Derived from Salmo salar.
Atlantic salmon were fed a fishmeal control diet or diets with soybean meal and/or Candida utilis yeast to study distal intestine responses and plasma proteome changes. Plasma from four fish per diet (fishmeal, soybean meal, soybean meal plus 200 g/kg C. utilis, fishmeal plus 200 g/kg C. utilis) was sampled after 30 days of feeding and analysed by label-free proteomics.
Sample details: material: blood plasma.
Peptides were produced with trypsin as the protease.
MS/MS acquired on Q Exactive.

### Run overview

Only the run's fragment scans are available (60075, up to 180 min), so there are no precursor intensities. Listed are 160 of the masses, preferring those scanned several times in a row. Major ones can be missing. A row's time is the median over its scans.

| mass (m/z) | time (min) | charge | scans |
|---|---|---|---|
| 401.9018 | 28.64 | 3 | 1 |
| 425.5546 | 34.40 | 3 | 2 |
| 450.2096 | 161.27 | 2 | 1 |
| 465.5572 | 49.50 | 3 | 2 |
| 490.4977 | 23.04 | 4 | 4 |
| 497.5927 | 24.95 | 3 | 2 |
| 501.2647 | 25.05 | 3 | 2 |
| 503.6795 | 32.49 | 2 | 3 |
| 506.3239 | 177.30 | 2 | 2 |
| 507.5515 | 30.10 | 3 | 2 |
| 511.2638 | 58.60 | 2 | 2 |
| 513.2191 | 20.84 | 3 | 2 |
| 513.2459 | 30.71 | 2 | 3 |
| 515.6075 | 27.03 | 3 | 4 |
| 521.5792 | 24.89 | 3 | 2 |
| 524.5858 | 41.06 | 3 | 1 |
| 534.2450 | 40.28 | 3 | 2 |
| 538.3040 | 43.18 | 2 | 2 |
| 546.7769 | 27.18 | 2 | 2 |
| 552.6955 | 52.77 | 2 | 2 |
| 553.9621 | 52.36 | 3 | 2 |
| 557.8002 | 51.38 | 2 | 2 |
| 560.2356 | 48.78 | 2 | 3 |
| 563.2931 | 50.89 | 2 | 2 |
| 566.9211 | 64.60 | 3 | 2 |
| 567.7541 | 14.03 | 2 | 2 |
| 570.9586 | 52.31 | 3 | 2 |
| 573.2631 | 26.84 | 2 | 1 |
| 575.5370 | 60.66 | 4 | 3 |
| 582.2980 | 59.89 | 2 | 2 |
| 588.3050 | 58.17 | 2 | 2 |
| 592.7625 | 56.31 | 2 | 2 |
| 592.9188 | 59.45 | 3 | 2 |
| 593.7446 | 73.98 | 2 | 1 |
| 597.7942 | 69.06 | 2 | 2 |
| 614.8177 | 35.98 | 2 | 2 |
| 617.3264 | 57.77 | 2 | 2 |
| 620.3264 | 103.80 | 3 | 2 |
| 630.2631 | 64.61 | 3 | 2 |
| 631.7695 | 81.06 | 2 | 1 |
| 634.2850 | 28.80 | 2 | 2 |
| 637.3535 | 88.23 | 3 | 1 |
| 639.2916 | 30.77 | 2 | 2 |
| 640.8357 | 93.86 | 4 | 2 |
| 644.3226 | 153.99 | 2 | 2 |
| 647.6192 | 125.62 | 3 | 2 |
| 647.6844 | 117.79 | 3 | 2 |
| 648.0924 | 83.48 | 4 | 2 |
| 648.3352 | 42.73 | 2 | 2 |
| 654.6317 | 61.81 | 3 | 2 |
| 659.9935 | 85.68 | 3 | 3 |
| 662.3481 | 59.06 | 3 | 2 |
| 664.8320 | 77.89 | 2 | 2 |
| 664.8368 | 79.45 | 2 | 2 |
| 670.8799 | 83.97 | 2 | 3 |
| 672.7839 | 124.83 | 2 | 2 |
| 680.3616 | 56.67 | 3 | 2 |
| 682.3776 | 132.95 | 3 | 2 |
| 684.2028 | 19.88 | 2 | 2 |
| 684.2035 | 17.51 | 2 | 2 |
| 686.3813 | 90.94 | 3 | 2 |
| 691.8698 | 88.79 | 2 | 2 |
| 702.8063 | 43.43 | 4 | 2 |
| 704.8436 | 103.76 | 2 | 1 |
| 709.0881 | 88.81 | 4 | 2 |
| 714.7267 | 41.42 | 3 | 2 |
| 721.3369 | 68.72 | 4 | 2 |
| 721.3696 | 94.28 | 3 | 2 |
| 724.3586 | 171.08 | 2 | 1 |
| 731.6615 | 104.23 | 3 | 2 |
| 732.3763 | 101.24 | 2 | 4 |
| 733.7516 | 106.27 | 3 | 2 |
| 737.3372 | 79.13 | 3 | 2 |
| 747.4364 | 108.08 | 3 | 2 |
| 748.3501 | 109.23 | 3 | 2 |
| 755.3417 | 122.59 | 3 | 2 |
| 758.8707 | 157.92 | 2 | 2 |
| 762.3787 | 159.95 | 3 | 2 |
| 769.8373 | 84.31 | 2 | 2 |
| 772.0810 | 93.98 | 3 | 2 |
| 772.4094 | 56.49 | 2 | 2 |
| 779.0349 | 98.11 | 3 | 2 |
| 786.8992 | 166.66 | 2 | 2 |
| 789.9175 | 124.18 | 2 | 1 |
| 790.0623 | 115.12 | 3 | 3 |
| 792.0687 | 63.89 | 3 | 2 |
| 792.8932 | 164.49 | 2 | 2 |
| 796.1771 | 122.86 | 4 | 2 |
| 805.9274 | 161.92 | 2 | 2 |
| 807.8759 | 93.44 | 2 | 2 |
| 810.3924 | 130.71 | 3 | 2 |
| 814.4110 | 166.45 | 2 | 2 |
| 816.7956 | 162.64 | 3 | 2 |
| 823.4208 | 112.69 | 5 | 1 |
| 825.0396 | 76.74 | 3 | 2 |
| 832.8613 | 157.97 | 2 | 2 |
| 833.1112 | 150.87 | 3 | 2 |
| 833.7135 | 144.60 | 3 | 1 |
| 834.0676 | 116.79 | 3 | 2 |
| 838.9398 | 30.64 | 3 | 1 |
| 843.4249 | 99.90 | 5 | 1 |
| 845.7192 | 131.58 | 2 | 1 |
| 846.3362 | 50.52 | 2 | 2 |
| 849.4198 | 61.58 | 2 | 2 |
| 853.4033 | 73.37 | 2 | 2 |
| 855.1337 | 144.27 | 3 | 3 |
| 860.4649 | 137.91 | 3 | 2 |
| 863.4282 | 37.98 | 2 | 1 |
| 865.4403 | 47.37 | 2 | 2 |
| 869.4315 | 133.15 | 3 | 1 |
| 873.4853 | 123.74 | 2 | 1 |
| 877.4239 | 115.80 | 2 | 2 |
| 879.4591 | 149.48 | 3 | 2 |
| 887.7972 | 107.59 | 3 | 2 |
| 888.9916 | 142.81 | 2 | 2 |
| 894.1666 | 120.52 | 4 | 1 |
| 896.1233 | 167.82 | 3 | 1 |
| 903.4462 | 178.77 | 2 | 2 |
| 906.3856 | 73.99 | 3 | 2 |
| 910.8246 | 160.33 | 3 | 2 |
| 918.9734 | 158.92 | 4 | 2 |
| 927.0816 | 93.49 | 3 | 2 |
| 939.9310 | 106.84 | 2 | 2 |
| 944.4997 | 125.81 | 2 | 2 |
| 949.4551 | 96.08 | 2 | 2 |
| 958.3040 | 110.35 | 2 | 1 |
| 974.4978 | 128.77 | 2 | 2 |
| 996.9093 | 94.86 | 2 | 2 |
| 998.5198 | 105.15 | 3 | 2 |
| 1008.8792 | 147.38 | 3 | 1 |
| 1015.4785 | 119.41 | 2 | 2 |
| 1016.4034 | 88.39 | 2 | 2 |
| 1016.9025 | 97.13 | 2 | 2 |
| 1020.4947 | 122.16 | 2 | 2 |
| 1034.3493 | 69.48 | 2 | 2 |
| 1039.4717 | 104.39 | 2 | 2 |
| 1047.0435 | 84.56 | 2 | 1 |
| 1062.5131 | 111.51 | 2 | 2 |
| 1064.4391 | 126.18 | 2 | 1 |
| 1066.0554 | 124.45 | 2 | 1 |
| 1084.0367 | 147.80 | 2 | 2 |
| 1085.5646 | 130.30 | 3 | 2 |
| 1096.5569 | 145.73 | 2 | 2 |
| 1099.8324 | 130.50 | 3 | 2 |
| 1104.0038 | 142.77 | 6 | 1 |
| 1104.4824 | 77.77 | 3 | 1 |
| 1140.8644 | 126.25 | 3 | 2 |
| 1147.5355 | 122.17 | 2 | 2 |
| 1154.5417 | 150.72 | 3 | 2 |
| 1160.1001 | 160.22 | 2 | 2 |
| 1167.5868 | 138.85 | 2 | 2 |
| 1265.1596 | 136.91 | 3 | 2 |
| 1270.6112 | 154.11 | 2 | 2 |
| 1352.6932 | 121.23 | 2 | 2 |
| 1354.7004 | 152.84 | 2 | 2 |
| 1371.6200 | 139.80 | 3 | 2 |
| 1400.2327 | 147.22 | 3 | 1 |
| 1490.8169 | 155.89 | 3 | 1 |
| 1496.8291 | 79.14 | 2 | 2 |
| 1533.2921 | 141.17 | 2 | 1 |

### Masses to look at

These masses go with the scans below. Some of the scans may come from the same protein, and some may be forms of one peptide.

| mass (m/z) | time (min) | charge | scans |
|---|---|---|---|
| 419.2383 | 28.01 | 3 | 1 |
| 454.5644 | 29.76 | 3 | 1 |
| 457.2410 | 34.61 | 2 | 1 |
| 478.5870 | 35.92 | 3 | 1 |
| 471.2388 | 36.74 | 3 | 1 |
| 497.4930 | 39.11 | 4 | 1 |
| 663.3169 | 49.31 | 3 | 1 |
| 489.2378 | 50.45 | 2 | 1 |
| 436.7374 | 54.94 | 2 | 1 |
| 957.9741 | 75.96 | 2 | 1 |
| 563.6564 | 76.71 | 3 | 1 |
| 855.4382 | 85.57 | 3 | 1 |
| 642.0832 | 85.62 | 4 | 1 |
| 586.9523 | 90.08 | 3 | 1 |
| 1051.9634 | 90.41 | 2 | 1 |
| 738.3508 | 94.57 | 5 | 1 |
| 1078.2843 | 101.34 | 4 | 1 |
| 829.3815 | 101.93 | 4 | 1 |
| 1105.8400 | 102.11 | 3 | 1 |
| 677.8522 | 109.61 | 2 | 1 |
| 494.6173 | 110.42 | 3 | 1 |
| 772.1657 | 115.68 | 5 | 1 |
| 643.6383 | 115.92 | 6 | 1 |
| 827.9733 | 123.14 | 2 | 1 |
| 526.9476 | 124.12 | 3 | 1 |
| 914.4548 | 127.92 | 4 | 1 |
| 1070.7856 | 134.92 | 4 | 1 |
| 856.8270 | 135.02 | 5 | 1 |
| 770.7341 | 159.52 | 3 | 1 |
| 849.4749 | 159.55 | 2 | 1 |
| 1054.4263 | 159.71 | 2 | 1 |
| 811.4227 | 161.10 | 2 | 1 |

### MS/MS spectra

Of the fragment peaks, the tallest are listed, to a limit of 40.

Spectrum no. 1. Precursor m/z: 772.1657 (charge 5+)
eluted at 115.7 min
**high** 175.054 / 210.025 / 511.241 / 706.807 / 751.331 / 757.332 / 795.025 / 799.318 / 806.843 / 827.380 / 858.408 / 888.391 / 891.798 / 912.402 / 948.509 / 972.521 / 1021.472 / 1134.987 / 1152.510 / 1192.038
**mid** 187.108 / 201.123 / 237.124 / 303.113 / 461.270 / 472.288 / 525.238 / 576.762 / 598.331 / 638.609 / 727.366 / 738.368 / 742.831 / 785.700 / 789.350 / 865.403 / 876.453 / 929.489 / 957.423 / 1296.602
Putative peptide: C(pyrocam)LRPC(cam)EIHTFDAEYHLQDLPLIMYMEHGEKK (confidence 0.70)
Assignments:
- y4, 461.27
- y8^2+, 511.24
- b8^2+, 525.24
- y9^2+, 576.76
- y5, 598.33
- b11^2+, 706.81
- y6, 727.37
- y12^2+, 738.37
- b6, 799.32
- b13^2+, 806.84
- y7, 858.41
- b7, 912.40
- y8, 1021.47
- b18^2+, 1134.99
- y9, 1152.51
- b21^2+, 1296.60

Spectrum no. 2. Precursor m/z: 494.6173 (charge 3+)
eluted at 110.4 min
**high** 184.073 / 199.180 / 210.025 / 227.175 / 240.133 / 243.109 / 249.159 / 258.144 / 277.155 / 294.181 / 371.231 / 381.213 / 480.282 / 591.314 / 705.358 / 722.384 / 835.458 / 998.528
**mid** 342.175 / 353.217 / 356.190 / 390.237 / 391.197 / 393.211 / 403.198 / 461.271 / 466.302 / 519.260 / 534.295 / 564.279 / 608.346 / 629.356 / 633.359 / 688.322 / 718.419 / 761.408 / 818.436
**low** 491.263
Putative peptide: GSLIIYLNQVSFK (confidence 0.99)
Assignments:
- int(LI-28), 199.18
- int(LI), 227.18
- b3-18, 240.13
- int(NQ), 243.11
- b3, 258.14
- y2-17, 277.16
- y2, 294.18
- int(NQV), 342.18
- b4-18, 353.22
- int(LNQ), 356.19
- b4, 371.23
- y3, 381.21
- int(IIY), 390.24
- int(YLN), 391.20
- b5-18, 466.30
- y4, 480.28
- y8-17^2+, 491.26
- y5-17, 591.31
- y5, 608.35
- y6-17, 705.36
- y6, 722.38
- y7-17, 818.44
- y7, 835.46
- y8, 998.53

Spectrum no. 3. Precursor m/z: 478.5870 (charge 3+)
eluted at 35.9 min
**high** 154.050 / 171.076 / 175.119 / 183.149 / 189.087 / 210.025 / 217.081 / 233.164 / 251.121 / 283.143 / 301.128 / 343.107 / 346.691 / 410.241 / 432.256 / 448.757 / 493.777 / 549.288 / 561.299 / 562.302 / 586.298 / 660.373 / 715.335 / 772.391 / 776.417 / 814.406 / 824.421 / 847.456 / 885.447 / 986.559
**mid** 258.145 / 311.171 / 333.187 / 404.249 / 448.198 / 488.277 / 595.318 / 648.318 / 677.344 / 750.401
Putative peptide: FYHPLKEDGSLK (confidence 0.90)
Assignments:
- a2, 283.14
- y4, 404.25
- b3, 448.20
- y9^2+, 493.78
- y10^2+, 562.30
- y6, 648.32
- y7, 776.42
- y9, 986.56

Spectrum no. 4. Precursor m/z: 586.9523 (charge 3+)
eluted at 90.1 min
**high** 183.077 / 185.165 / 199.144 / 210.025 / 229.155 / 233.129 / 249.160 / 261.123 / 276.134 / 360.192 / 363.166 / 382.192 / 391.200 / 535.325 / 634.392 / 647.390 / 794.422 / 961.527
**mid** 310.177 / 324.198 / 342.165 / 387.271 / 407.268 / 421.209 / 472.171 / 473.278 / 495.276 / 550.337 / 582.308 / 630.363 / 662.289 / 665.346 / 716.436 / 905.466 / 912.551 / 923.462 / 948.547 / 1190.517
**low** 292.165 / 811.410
Putative peptide: AQYISDGTEC(cam)VGAFLK (confidence 0.90)
Assignments:
- b2-17, 183.08
- int(GAF), 276.13
- b3, 363.17
- y3, 407.27
- y5, 535.33
- y6, 634.39
- y7, 794.42
- y8, 923.46

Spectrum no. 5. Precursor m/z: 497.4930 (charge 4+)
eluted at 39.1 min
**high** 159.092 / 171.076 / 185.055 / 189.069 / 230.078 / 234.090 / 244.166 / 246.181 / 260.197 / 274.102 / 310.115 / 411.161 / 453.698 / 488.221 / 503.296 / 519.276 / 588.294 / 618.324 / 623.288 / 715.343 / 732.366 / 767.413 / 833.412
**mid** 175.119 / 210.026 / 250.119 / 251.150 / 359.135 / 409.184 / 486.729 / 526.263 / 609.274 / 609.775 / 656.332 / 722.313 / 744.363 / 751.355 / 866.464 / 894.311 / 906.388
Putative peptide: DNSKNYIHMNIHSADVK at M+1 (confidence 0.90)
Assignments:
- b2, 230.08
- y2, 246.18
- b8^2+, 486.73
- y5, 519.28
- b10^2+, 609.27
- b10^2+ 13C, 609.78
- y6, 656.33
- b6, 722.31

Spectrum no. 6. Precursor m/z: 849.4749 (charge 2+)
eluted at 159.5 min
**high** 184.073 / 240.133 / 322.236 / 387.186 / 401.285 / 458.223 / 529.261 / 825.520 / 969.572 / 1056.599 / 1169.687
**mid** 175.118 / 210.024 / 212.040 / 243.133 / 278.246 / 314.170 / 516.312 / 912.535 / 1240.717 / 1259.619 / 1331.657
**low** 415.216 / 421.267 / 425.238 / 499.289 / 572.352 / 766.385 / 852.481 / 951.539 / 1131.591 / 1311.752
Putative peptide: (carb)-TIEAAISGSPLVDLLR (confidence 0.90)
Assignments:
- y1, 175.12
- b2-18, 240.13
- int(IE), 243.13
- int(IEA), 314.17
- b3, 387.19
- y3, 401.29
- int(PLVD), 425.24
- b4, 458.22
- y4-17, 499.29
- y4, 516.31
- b5, 529.26
- y7, 825.52
- y9, 969.57
- y10, 1056.60
- y11, 1169.69
- y12, 1240.72
- y13, 1311.75

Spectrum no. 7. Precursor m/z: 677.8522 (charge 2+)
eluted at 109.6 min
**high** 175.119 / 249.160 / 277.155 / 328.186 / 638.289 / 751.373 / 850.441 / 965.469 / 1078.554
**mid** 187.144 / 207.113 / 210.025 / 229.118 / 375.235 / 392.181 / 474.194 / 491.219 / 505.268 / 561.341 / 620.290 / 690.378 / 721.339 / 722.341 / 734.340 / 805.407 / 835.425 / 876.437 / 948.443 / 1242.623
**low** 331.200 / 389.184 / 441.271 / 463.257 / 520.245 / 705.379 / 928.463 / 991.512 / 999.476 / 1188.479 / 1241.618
Putative peptide: LYIDVLFNSDR (confidence 0.99)
Assignments:
- y1, 175.12
- int(ID), 229.12
- a2, 249.16
- b2, 277.16
- int(IDV), 328.19
- int(YID), 392.18
- int(IDVL), 441.27
- y4-17, 474.19
- y4, 491.22
- b4, 505.27
- y5, 638.29
- y6-17, 734.34
- y6, 751.37
- y7, 850.44
- y8-17, 948.44
- y8, 965.47
- y9, 1078.55
- y10, 1241.62
- y10 13C, 1242.62

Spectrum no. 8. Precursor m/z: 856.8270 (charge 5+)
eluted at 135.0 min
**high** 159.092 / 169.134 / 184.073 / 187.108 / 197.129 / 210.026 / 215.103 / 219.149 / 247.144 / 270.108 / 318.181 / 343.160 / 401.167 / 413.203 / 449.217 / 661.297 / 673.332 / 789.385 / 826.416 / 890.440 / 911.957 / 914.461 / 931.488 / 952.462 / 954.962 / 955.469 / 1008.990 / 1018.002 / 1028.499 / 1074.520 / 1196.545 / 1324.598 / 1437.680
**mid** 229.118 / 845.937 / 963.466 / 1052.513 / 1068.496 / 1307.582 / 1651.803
Putative peptide: VFALNSGLEPVTDSINVEIMNPDGITLLQEDYKPDNGMK at M+3 (confidence 0.80); VFALNSGLEPVTDSIN(deam)VEIMNPDGITLLQEDYKPDNGMK at M+2 (confidence 0.10)
Either deamidation, or the instrument picked a heavier isotope.
Assignments (first sequence):
- int(PV-28), 169.13
- int(PV), 197.13
- a2, 219.15
- int(VE), 229.12
- b2, 247.14
- int(PDG), 270.11
- b3, 318.18
- int(NVE), 343.16
- int(PVTD), 413.20
- y4, 449.22
- y6, 661.30
- y7, 789.39
- y14^2+, 826.42
- b9-17, 914.46
- b9, 931.49
- y8, 952.46
- y18-17^2+, 1008.99
- y19^2+, 1074.52
- y10, 1196.55
- y11-17, 1307.58
- y11, 1324.60
- y12, 1437.68
- y14, 1651.80

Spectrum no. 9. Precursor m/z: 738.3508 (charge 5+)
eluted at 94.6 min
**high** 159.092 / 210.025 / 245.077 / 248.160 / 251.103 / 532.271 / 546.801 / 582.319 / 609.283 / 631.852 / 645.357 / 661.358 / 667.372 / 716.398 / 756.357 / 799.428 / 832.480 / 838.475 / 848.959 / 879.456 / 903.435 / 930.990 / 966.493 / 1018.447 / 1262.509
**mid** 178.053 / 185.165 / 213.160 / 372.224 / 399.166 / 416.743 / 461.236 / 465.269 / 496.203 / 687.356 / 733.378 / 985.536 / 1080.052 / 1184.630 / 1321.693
Putative peptide: IPEGPDFFDEDYTGNQYVYLHAQFPSHKLEK at M+3 (confidence 0.85)
Assignments:
- int(PEGPD), 496.20
- b6, 609.28
- y11^2+, 661.36
- b7, 756.36
- y13^2+, 799.43
- y7, 838.48
- y14^2+, 848.96
- b8, 903.44
- y8, 985.54
- b9, 1018.45
- y18^2+, 1080.05
- y10, 1184.63
- b11, 1262.51
- y11, 1321.69

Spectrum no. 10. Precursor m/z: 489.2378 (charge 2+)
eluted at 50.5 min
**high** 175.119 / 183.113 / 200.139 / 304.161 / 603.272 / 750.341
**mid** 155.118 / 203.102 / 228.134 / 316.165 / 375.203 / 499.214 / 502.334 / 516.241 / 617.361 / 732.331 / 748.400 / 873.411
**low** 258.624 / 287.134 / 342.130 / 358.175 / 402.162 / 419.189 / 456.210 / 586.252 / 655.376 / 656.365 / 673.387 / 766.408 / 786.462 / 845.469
Putative peptide: NLFSPDER (confidence 0.99)
Assignments:
- y1, 175.12
- a2, 200.14
- b2, 228.13
- y4^2+, 258.62
- y2-17, 287.13
- y2, 304.16
- int(PDE), 342.13
- b3-17, 358.18
- b3, 375.20
- y3-17, 402.16
- y3, 419.19
- y4-17, 499.21
- y4, 516.24
- y5-17, 586.25
- y5, 603.27
- y6-18, 732.33
- y6, 750.34

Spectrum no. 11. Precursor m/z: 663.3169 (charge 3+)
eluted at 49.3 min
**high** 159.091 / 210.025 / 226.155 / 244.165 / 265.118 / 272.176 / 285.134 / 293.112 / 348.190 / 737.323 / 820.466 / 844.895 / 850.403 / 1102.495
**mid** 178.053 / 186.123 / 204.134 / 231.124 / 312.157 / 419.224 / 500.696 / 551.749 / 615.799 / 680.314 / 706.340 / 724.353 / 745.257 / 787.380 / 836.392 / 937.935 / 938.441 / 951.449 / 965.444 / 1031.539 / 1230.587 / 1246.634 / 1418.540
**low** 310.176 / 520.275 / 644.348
Putative peptide: IWDTIEKHDIGC(cam)TAGSGK (confidence 0.90)
Assignments:
- imm W, 159.09
- y2-18, 186.12
- y2, 204.13
- a2, 272.18
- y4, 348.19
- y5, 419.22
- y6, 520.28
- y11^2+, 551.75
- y12^2+, 615.80
- y8, 737.32
- y15^2+, 787.38
- y16-17^2+, 836.39
- y16^2+, 844.90
- y9, 850.40
- y17^2+, 937.94
- y17^2+ 13C, 938.44
- y10, 965.44
- y11, 1102.50
- y12, 1230.59

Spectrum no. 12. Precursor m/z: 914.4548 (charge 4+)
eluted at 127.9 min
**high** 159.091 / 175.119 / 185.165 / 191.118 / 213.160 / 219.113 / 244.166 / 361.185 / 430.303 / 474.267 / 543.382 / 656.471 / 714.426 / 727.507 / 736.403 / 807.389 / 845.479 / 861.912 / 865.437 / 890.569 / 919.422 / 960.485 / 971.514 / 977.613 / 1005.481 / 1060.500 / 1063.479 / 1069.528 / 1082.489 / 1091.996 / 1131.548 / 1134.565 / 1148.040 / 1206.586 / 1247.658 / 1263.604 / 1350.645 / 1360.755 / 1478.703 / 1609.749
Putative peptide: VLDLKEGESYLLIGDTADLMQSGHGFEYVLGER (confidence 0.99)
Assignments:
- y1, 175.12
- a2, 185.17
- b2, 213.16
- y3, 361.19
- y4, 474.27
- y6, 736.40
- y15^2+, 861.91
- y7, 865.44
- y16^2+, 919.42
- b9, 971.51
- y18^2+, 1005.48
- y9, 1069.53
- y20-18^2+, 1082.49
- b10, 1134.57
- y21^2+, 1148.04
- y10, 1206.59
- b11, 1247.66
- y11, 1263.60
- y12, 1350.65
- b12, 1360.76
- y13, 1478.70
- y14, 1609.75

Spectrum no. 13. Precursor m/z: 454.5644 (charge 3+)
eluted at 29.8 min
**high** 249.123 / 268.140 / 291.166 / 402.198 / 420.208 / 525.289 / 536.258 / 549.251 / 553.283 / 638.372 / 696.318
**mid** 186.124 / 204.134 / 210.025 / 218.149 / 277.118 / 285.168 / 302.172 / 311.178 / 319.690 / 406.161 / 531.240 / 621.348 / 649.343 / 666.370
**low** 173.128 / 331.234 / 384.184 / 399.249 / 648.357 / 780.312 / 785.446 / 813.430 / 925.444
Putative peptide: QRPNGIFEESGK (confidence 0.99)
Assignments:
- y2-18, 186.12
- y2, 204.13
- int(FE-28), 249.12
- b2-17, 268.14
- int(FE), 277.12
- b2, 285.17
- y3, 291.17
- y4-18, 402.20
- int(FEE), 406.16
- y4, 420.21
- a5, 525.29
- y5-18, 531.24
- b9^2+, 536.26
- y5, 549.25
- b5, 553.28
- a6, 638.37
- b6-18, 648.36
- b6-17, 649.34
- b6, 666.37
- y6, 696.32
- b7, 813.43
- b8-17, 925.44

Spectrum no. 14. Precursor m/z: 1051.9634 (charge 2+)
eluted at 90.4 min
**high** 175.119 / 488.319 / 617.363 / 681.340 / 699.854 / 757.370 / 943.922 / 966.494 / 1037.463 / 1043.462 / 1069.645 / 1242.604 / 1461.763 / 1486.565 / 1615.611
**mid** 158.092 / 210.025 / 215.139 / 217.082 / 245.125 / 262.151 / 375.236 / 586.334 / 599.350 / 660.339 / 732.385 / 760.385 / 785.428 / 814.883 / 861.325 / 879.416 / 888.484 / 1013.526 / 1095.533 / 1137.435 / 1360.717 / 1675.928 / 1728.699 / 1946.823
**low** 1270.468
Putative peptide: SEEEDDRFESFDEIISR (confidence 0.99)
Assignments:
- y1-17, 158.09
- y1, 175.12
- b2, 217.08
- y2-17, 245.13
- y2, 262.15
- y3, 375.24
- y4, 488.32
- y5-18, 599.35
- y5, 617.36
- y11^2+, 699.85
- y6, 732.39
- y12^2+, 757.37
- y13^2+, 814.88
- b7, 861.33
- y15^2+, 943.92
- y8, 966.49
- y9, 1095.53
- b9, 1137.44
- y10, 1242.60
- b12, 1486.57
- b13, 1615.61
- b14, 1728.70

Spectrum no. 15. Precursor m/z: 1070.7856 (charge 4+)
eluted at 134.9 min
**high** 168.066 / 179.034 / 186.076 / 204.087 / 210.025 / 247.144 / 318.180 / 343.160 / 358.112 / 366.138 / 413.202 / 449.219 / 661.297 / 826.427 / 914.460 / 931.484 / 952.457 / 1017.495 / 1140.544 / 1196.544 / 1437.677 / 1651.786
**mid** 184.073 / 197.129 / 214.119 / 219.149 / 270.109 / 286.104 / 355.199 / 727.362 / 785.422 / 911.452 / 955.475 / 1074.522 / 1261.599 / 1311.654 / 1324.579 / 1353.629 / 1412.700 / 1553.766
Putative peptide: VFALNSGLEPVTDSINVEIMNPDGITLLQEDYKPDNGMK at M+3 (confidence 0.80); VFALNSGLEPVTDSINVEIMN(deam)PDGITLLQEDYKPDNGMK at M+2 (confidence 0.05)
Either deamidation, or the instrument picked a heavier isotope.
Assignments (first sequence):
- int(PV), 197.13
- int(NV), 214.12
- a2, 219.15
- b2, 247.14
- int(PDG), 270.11
- b3, 318.18
- int(NVE), 343.16
- int(PVTD), 413.20
- y4, 449.22
- y6, 661.30
- b8-17, 785.42
- y16^2+, 911.45
- b9-17, 914.46
- b9, 931.48
- y8, 952.46
- y18^2+, 1017.50
- y19^2+, 1074.52
- y10, 1196.54
- y11, 1324.58
- b14-18, 1412.70
- y12, 1437.68
- y14, 1651.79

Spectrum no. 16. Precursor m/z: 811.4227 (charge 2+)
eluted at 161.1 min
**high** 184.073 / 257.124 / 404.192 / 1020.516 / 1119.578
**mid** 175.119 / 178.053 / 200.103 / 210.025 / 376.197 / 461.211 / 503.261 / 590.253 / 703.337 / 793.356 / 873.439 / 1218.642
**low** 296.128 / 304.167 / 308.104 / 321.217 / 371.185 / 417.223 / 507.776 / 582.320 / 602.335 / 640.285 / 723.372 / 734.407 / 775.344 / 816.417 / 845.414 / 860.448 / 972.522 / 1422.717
Putative peptide: (carb)-GVGFVVFGLIEGNDR (confidence 0.90)
Assignments:
- y1, 175.12
- b2, 200.10
- b3, 257.12
- int(VGF), 304.17
- a4, 376.20
- b4, 404.19
- y4, 461.21
- b5, 503.26
- y5, 590.25
- b6, 602.34
- y6, 703.34
- y7, 816.42
- y8, 873.44
- y9, 1020.52
- y10, 1119.58
- b12, 1218.64

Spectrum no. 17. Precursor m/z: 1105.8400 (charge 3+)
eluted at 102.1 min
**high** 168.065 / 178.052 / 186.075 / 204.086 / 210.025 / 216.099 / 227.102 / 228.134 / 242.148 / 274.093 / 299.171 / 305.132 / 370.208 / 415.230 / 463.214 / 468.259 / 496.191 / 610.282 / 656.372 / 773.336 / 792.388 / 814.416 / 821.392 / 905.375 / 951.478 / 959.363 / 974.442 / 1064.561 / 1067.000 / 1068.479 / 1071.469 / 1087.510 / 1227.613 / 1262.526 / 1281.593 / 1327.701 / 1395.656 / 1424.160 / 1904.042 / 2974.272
Putative peptide: IPEGPDFFDEDYTGNQYVYLHAQFPSHK at M+1 (confidence 0.50); IPEGPDFFDEDYTGN(deam)QYVYLHAQFPSHK (confidence 0.05)
Either deamidation, or the instrument picked a heavier isotope.
Assignments (first sequence):
- y4, 468.26
- y7, 814.42
- y8, 951.48
- y9, 1064.56
- y10, 1227.61
- b11, 1262.53
- b24^2+, 1424.16

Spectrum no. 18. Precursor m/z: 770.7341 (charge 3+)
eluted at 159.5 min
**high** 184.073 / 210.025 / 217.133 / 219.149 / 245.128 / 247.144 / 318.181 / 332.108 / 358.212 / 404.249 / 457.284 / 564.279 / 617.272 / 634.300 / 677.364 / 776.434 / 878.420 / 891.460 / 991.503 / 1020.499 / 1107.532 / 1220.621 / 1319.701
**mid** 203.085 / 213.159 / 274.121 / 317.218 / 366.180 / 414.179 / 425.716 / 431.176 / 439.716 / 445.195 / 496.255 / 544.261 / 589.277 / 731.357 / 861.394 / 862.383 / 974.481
Putative peptide: VFAMANPFIVISEDVLC(cam)SAVK (confidence 0.99)
Assignments:
- int(AM), 203.09
- int(IV), 213.16
- int(PF-28), 217.13
- a2, 219.15
- int(PF), 245.13
- b2, 247.14
- int(LC(cam)), 274.12
- y3, 317.22
- b3, 318.18
- int(SED), 332.11
- int(PFI), 358.21
- y4, 404.25
- int(MANP), 414.18
- int(SEDV), 431.18
- int(ISED), 445.20
- y5, 564.28
- b6-17, 617.27
- b6, 634.30
- y6, 677.36
- b7, 731.36
- y7, 776.43
- b8-17, 861.39
- b8, 878.42
- y8, 891.46
- b9-17, 974.48
- b9, 991.50
- y9, 1020.50
- y10, 1107.53
- y11, 1220.62

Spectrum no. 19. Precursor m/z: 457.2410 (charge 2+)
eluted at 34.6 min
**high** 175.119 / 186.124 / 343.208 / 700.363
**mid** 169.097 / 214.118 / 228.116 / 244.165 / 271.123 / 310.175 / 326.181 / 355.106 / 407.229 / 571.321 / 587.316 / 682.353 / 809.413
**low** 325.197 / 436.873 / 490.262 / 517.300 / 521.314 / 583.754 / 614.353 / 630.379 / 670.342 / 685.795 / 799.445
Putative peptide: NVELDPAR (confidence 0.99)
Assignments:
- int(PA), 169.10
- y1, 175.12
- a2, 186.12
- b2, 214.12
- y3-18, 325.20
- y3-17, 326.18
- y3, 343.21
- y5, 571.32
- y6-18, 682.35
- y6, 700.36

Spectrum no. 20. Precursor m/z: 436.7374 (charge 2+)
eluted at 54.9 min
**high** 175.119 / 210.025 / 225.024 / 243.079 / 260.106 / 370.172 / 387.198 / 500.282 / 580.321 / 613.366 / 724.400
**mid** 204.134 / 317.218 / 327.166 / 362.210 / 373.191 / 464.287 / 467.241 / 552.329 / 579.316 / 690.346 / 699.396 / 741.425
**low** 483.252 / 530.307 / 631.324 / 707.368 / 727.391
Putative peptide: MQLIPDR (confidence 0.99)
Assignments:
- y1, 175.12
- b2-17, 243.08
- b2, 260.11
- y6-18^2+, 362.21
- y3-17, 370.17
- b3, 373.19
- y3, 387.20
- y4-17, 483.25
- y4, 500.28
- y5, 613.37
- y6-17, 724.40
- y6, 741.43
Looks chimeric with: YQDFLGK (2+), giving y2 204.13, y3 317.22, y4 464.29, y5 579.32, y6 707.37

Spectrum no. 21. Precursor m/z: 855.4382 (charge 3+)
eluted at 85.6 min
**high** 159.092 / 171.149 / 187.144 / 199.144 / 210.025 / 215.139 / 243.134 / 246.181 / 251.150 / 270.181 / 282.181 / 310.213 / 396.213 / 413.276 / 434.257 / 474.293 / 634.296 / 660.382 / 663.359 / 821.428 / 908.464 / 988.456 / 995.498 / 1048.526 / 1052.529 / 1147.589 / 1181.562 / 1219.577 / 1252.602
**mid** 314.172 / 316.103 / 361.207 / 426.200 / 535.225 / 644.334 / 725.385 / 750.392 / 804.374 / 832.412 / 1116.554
Putative peptide: VVAYYHVDKNEVVSDSVWIDVK (confidence 0.90)
Assignments:
- imm W, 159.09
- a2, 171.15
- b2, 199.14
- y2, 246.18
- b3, 270.18
- y3, 361.21
- y4, 474.29
- y9, 1048.53
- y10, 1147.59

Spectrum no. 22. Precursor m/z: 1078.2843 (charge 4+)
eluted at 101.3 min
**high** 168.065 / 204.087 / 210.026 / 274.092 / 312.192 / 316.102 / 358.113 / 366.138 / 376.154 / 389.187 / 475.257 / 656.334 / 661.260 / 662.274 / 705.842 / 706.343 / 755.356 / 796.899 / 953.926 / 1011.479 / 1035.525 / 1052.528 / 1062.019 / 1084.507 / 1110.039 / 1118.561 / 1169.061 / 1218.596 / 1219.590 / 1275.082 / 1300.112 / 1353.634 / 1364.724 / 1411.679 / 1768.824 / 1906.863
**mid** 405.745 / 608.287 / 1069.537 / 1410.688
Putative peptide: TPLYFKPGMPYDISVYVTNPDDSPAKDIDVEALHKDEK at M+2 (confidence 0.90)
Assignments:
- b3, 312.19
- b4, 475.26
- y5, 656.33
- int(PGMPYD), 661.26
- b12^2+, 705.84
- y12^2+, 706.34
- b14-18^2+, 796.90
- b9, 1035.53
- y19-18^2+, 1052.53
- y20-17^2+, 1110.04
- y20^2+, 1118.56
- y21^2+, 1169.06
- y22^2+, 1218.60
- y23^2+, 1300.11
- b12, 1410.69
- y12, 1411.68

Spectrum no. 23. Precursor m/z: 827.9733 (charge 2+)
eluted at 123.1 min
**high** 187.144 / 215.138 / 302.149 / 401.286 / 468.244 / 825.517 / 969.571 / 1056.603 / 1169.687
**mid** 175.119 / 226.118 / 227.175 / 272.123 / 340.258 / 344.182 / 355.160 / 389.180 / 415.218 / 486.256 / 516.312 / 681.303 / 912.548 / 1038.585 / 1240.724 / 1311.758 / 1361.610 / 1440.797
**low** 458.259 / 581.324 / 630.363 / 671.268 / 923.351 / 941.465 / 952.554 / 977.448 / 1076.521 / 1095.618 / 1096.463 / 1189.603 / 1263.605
Compared with scan 6, this peptide measures about 43.00 Da lighter. Shared peaks include scan 6's y3, y4, y7, y9, y10, y11, y12 and y13. Shifted by that mass: scan 6's b3 to 344.18, b4 to 415.22, b5 to 486.26.
Putative peptide: TIEAAISGSPLVDLLR (confidence 0.99)
Assignments:
- y1, 175.12
- a2, 187.14
- b2, 215.14
- int(LL), 227.18
- int(EAA), 272.12
- b3, 344.18
- y3, 401.29
- b4, 415.22
- a5, 458.26
- b5-18, 468.24
- b5, 486.26
- y4, 516.31
- b6-18, 581.32
- y7, 825.52
- y8, 912.55
- y9, 969.57
- y10-18, 1038.59
- y10, 1056.60
- y11, 1169.69
- y12, 1240.72
- y13, 1311.76
- y14, 1440.80

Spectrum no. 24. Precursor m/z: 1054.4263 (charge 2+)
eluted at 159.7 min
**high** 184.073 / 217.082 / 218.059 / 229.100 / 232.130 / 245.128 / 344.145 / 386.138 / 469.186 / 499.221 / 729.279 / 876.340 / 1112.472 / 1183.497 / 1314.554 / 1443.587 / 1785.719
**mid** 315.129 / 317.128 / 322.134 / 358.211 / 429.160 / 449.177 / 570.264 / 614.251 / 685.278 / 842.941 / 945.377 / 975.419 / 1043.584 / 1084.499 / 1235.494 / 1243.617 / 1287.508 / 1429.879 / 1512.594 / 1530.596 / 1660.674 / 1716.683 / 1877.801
Putative peptide: C(pyrocam)LEIDDFVHAMESEGC(cam)VN (confidence 0.70)
Assignments:
- int(ES), 217.08
- int(GC(cam)), 218.06
- a2, 229.10
- y2, 232.13
- int(GC(cam)V), 317.13
- int(IDD), 344.15
- b3, 386.14
- y4, 449.18
- int(HAME), 469.19
- b4, 499.22
- b5, 614.25
- b6, 729.28
- b7, 876.34
- b8, 975.42
- b9, 1112.47
- b10, 1183.50
- b11, 1314.55
- b12, 1443.59
- b13-18, 1512.59
- b13, 1530.60
- b15, 1716.68

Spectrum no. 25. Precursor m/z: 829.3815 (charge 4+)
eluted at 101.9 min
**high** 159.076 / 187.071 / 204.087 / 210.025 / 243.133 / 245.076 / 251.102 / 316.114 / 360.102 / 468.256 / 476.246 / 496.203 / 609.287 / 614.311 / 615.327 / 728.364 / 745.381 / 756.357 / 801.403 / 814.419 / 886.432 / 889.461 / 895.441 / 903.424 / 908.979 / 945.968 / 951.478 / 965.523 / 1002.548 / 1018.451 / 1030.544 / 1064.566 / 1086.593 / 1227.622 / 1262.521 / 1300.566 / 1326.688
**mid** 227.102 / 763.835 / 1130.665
Putative peptide: IPEGPDFFDEDYTGNQYVYLHAQFPSHK (confidence 0.90)
Assignments:
- int(TG), 159.08
- int(EG), 187.07
- int(PE), 227.10
- int(DE), 245.08
- int(DED), 360.10
- y4, 468.26
- y8^2+, 476.25
- int(PEGPD), 496.20
- b6, 609.29
- y10^2+, 614.31
- y5, 615.33
- a7, 728.36
- y12^2+, 745.38
- b7, 756.36
- y7, 814.42
- y15-17^2+, 886.43
- b8, 903.42
- y8, 951.48
- b9, 1018.45
- y9, 1064.57
- y10, 1227.62
- b11, 1262.52
- y11, 1326.69

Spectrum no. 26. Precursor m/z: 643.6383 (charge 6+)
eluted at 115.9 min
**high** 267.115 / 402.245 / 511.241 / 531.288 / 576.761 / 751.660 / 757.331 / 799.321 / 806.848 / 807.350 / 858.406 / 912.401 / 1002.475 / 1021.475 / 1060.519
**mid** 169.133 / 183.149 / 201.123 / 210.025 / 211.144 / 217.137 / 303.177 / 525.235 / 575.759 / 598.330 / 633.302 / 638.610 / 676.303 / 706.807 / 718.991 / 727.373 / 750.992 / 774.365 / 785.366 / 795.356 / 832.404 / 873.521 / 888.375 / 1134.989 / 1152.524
Putative peptide: C(pyrocam)LRPC(cam)EIHTFDAEYHLQDLPLIMYMEHGEKK (confidence 0.35)
Assignments:
- y8^2+, 511.24
- b8^2+, 525.24
- b9^2+, 575.76
- y9^2+, 576.76
- y5, 598.33
- y10^2+, 633.30
- b11^2+, 706.81
- y6, 727.37
- b6, 799.32
- b13^2+, 806.85
- b13^2+ 13C, 807.35
- y7, 858.41
- b14^2+, 888.38
- b7, 912.40
- y8, 1021.48
- b18^2+, 1134.99
- y9, 1152.52

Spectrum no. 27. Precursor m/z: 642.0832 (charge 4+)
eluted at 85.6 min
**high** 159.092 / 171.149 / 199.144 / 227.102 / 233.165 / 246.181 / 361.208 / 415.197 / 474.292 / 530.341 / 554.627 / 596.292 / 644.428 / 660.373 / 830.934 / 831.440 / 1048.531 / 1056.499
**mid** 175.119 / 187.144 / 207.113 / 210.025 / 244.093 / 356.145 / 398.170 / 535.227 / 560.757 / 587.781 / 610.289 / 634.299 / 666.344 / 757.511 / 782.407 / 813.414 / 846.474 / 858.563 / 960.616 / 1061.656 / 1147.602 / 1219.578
Putative peptide: VVAYYHVDKNEVVSDSVWIDVK at M+1 (confidence 0.90)
Assignments:
- imm W, 159.09
- a2, 171.15
- b2, 199.14
- int(NE), 244.09
- y2, 246.18
- y3, 361.21
- int(AYY), 398.17
- int(WID), 415.20
- y4, 474.29
- int(AYYH), 535.23
- y5, 660.37
- y7, 846.47
- y9, 1048.53
- y10, 1147.60

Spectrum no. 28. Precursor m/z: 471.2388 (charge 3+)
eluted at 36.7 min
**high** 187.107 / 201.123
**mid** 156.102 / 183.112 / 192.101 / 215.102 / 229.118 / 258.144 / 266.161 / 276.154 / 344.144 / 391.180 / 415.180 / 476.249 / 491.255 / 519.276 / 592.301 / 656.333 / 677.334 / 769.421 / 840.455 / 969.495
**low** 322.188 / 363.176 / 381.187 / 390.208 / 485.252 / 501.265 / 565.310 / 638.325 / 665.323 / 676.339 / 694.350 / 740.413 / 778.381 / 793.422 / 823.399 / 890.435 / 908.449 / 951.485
Putative peptide: DIDVEALHKDEK (confidence 0.99)
Assignments:
- int(DV-28), 187.11
- a2, 201.12
- int(DV), 215.10
- b2, 229.12
- y2-18, 258.14
- int(HK), 266.16
- y2, 276.15
- int(ALH), 322.19
- b3, 344.14
- int(HKD), 381.19
- y3, 391.18
- int(DVEA), 415.18
- y8-18^2+, 476.25
- y8^2+, 485.25
- y4-18, 501.27
- y4, 519.28
- y10^2+, 592.30
- y5-18, 638.33
- y5, 656.33
- y6, 769.42
- y7, 840.46
- y8-18, 951.49
- y8, 969.50

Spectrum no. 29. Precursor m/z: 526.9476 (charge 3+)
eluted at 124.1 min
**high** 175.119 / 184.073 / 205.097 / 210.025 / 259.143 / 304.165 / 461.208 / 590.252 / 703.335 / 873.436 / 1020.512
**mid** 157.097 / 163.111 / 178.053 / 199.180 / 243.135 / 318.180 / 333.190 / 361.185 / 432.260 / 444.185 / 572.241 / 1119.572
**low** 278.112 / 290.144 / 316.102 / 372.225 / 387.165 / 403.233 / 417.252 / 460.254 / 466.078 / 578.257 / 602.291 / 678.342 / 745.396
Compared with scan 16, this peptide measures about 43.01 Da lighter. Recurring here: scan 16's y1, y4, y5, y6, y8, y9 and y10. Moved by the same mass: that scan's b2 to 157.10, b4 to 361.19, b5 to 460.25.
Putative peptide: GVGFVVFGLIEGNDR (confidence 0.99)
Assignments:
- b2, 157.10
- y1, 175.12
- int(GF), 205.10
- int(IE), 243.14
- y2, 290.14
- int(VGF), 304.17
- int(FGL), 318.18
- a4, 333.19
- b4, 361.19
- y3-17, 387.17
- int(VGFV), 403.23
- int(VFGL), 417.25
- a5, 432.26
- y4-17, 444.19
- b5, 460.25
- y4, 461.21
- y5-18, 572.24
- y5, 590.25
- y6, 703.34
- b8-18, 745.40
- y8, 873.44
- y9, 1020.51
- y10, 1119.57

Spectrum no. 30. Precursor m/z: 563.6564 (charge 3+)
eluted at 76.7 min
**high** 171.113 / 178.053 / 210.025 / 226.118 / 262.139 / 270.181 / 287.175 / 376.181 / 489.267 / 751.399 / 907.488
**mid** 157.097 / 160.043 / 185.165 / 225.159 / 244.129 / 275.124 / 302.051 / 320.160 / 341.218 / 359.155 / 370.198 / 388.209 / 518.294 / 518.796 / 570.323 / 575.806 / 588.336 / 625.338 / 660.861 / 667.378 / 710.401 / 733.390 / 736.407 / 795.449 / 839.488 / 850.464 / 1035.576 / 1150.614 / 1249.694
Putative peptide: VGLVAVDKGVYVLNDK (confidence 0.99)
Assignments:
- b2, 157.10
- int(GL), 171.11
- y2-18, 244.13
- y2, 262.14
- b3, 270.18
- int(GVY), 320.16
- int(GLVA), 341.22
- y3-17, 359.16
- y3, 376.18
- y4, 489.27
- y9^2+, 518.29
- y9^2+ 13C, 518.80
- y5-18, 570.32
- y10^2+, 575.81
- y5, 588.34
- y11^2+, 625.34
- y12^2+, 660.86
- y13^2+, 710.40
- y6-18, 733.39
- y6, 751.40
- y15^2+, 795.45
- b9, 839.49
- y7, 850.46
- y8, 907.49
- y9, 1035.58
- y10, 1150.61

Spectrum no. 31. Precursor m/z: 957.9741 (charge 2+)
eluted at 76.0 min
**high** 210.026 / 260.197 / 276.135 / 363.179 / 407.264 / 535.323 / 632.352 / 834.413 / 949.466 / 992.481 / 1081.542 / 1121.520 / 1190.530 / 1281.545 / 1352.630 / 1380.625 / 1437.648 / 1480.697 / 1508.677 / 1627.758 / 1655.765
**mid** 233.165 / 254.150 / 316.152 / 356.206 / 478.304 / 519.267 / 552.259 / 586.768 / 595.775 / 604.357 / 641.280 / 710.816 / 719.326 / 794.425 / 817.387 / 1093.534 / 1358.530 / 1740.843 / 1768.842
Relative to scan 4, the neutral mass is about 156.10 Da heavier. Recurring here: scan 4's y3, y5 and y7. Moved by the same mass: scan 4's b3 to 519.27 (b4 here).
Putative peptide: RAQYISDGTEC(cam)VGAFLK (confidence 0.99)
Assignments:
- y2, 260.20
- int(GAF), 276.14
- int(ISD), 316.15
- b3, 356.21
- y3, 407.26
- y4, 478.30
- b4, 519.27
- y5, 535.32
- b10-18^2+, 552.26
- a5, 604.36
- b5, 632.35
- b11^2+, 641.28
- b13-17^2+, 710.82
- b13^2+, 719.33
- y7, 794.43
- b7-17, 817.39
- b7, 834.41
- parent-17^2+, 949.47
- b9, 992.48
- y10, 1081.54
- a10, 1093.53
- b10, 1121.52
- b11, 1281.55
- a12, 1352.63
- b12, 1380.63
- b13, 1437.65
- b14, 1508.68
- a15, 1627.76
- b15, 1655.77
- y16-18, 1740.84
- b16, 1768.84

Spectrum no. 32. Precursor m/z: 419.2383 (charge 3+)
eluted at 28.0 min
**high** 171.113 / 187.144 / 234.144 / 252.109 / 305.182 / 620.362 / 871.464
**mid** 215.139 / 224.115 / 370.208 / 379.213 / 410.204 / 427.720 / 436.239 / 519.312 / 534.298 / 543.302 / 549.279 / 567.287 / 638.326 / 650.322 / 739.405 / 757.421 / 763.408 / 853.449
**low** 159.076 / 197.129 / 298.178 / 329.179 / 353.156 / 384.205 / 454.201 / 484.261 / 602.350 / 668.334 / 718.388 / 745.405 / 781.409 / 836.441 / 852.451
Putative peptide: AVTINHTTLASK (confidence 0.99)
Assignments:
- int(AS), 159.08
- b2, 171.11
- int(TI-28), 187.14
- int(TI-18), 197.13
- int(TI), 215.14
- int(NH-28), 224.12
- y2, 234.14
- int(NH), 252.11
- y3, 305.18
- int(TIN), 329.18
- int(NHT), 353.16
- y7-18^2+, 370.21
- y7^2+, 379.21
- y8-17^2+, 427.72
- y8^2+, 436.24
- int(NHTT), 454.20
- y9-17^2+, 484.26
- y5, 519.31
- y10-18^2+, 534.30
- y10^2+, 543.30
- y6-18, 602.35
- y6, 620.36
- y7-18, 739.41
- y7, 757.42
- y8-18, 853.45
- y8, 871.46

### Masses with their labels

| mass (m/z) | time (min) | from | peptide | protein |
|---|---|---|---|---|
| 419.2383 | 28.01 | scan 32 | AVTINHTTLASK | LOW QUALITY PROTEIN: complement C3 (A0A1S3PMF1) |
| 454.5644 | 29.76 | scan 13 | QRPNGIFEESGK | LOW QUALITY PROTEIN: complement C3 (A0A1S3PMF1) |
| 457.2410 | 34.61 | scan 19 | NVELDPAR | LOW QUALITY PROTEIN: complement C3 (A0A1S3PMF1) |
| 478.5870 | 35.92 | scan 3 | FYHPLKEDGSLK | LOW QUALITY PROTEIN: complement C3 (A0A1S3PMF1) |
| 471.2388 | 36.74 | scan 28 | DIDVEALHKDEK | LOW QUALITY PROTEIN: complement C3 (A0A1S3PMF1) |
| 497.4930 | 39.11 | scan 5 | DNSKNYIHMNIHSADVK at M+1 | LOW QUALITY PROTEIN: complement C3 (A0A1S3PMF1) |
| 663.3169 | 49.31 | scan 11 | IWDTIEKHDIGC(cam)TAGSGK | LOW QUALITY PROTEIN: complement C3 (A0A1S3PMF1) |
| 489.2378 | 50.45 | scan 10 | NLFSPDER | Coagulation factor XIII B chain isoform X1 (A0ABM3CBD8) |
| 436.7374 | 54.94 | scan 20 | MQLIPDR | Coagulation factor XIII B chain isoform X1 (A0ABM3CBD8) |
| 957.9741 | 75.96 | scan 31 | RAQYISDGTEC(cam)VGAFLK | LOW QUALITY PROTEIN: complement C3 (A0A1S3PMF1) |
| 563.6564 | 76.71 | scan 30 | VGLVAVDKGVYVLNDK | LOW QUALITY PROTEIN: complement C3 (A0A1S3PMF1) |
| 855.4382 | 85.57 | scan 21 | VVAYYHVDKNEVVSDSVWIDVK | LOW QUALITY PROTEIN: complement C3 (A0A1S3PMF1) |
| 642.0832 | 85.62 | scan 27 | VVAYYHVDKNEVVSDSVWIDVK at M+1 | LOW QUALITY PROTEIN: complement C3 (A0A1S3PMF1) |
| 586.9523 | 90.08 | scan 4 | AQYISDGTEC(cam)VGAFLK | LOW QUALITY PROTEIN: complement C3 (A0A1S3PMF1) |
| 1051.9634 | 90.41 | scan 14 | SEEEDDRFESFDEIISR | LOW QUALITY PROTEIN: complement C3 (A0A1S3PMF1) |
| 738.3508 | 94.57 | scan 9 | IPEGPDFFDEDYTGNQYVYLHAQFPSHKLEK at M+3 | LOW QUALITY PROTEIN: complement C3 (A0A1S3PMF1) |
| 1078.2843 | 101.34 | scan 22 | TPLYFKPGMPYDISVYVTNPDDSPAKDIDVEALHKDEK at M+2 | LOW QUALITY PROTEIN: complement C3 (A0A1S3PMF1) |
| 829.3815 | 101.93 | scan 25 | IPEGPDFFDEDYTGNQYVYLHAQFPSHK | LOW QUALITY PROTEIN: complement C3 (A0A1S3PMF1) |
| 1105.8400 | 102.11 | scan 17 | IPEGPDFFDEDYTGNQYVYLHAQFPSHK at M+1 (uncertain) | LOW QUALITY PROTEIN: complement C3 (A0A1S3PMF1), if the peptide is right |
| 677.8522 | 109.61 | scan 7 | LYIDVLFNSDR | LOW QUALITY PROTEIN: complement C3 (A0A1S3PMF1) |
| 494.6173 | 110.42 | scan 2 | GSLIIYLNQVSFK | LOW QUALITY PROTEIN: complement C3 (A0A1S3PMF1) |
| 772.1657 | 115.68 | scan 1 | C(pyrocam)LRPC(cam)EIHTFDAEYHLQDLPLIMYMEHGEKK (uncertain) | Coagulation factor XIII B chain isoform X1 (A0ABM3CBD8), if the peptide is right |
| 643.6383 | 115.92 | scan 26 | C(pyrocam)LRPC(cam)EIHTFDAEYHLQDLPLIMYMEHGEKK (only a guess) | Coagulation factor XIII B chain isoform X1 (A0ABM3CBD8), if the peptide is right |
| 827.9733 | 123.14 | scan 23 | TIEAAISGSPLVDLLR | LOW QUALITY PROTEIN: complement C3 (A0A1S3PMF1) |
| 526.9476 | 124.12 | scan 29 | GVGFVVFGLIEGNDR | LOW QUALITY PROTEIN: complement C3 (A0A1S3PMF1) |
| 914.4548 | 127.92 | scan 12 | VLDLKEGESYLLIGDTADLMQSGHGFEYVLGER | LOW QUALITY PROTEIN: complement C3 (A0A1S3PMF1) |
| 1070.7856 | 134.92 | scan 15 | VFALNSGLEPVTDSINVEIMNPDGITLLQEDYKPDNGMK at M+3 (uncertain) | LOW QUALITY PROTEIN: complement C3 (A0A1S3PMF1) |
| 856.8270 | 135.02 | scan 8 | VFALNSGLEPVTDSINVEIMNPDGITLLQEDYKPDNGMK at M+3 (uncertain) | LOW QUALITY PROTEIN: complement C3 (A0A1S3PMF1) |
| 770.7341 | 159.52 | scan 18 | VFAMANPFIVISEDVLC(cam)SAVK | LOW QUALITY PROTEIN: complement C3 (A0A1S3PMF1) |
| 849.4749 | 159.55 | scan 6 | (carb)-TIEAAISGSPLVDLLR | LOW QUALITY PROTEIN: complement C3 (A0A1S3PMF1) |
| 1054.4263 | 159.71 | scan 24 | C(pyrocam)LEIDDFVHAMESEGC(cam)VN (uncertain) | LOW QUALITY PROTEIN: complement C3 (A0A1S3PMF1), if the peptide is right |
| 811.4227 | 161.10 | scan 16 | (carb)-GVGFVVFGLIEGNDR | LOW QUALITY PROTEIN: complement C3 (A0A1S3PMF1) |

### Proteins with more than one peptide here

- Scans 2, 3, 4, 5, 6, 7, 8, 9, 11, 12, 13, 14, 15, 16, 18, 19, 21, 22, 23, 25, 27, 28, 29, 30, 31 and 32: 22 peptides of LOW QUALITY PROTEIN: complement C3 (LOC106586139, A0A1S3PMF1). These scans cover residues 90-120, 150-188, 265-279, 356-393, 447-463, 528-549, 585-600, 608-625, 663-674, 699-715, 737-753, 932-939, 976-991, 1071-1091, 1098-1109, 1372-1382, 1428-1440, 1478-1489 and 1578-1610 of its 1649 residues. Scans 17 and 24 may belong here too.
- Scans 10 and 20: 2 peptides of Coagulation factor XIII B chain isoform X1 (LOC106560552, A0ABM3CBD8). These scans cover residues 51-57 and 292-299 of its 484 residues. Scans 1 and 26 may belong here too.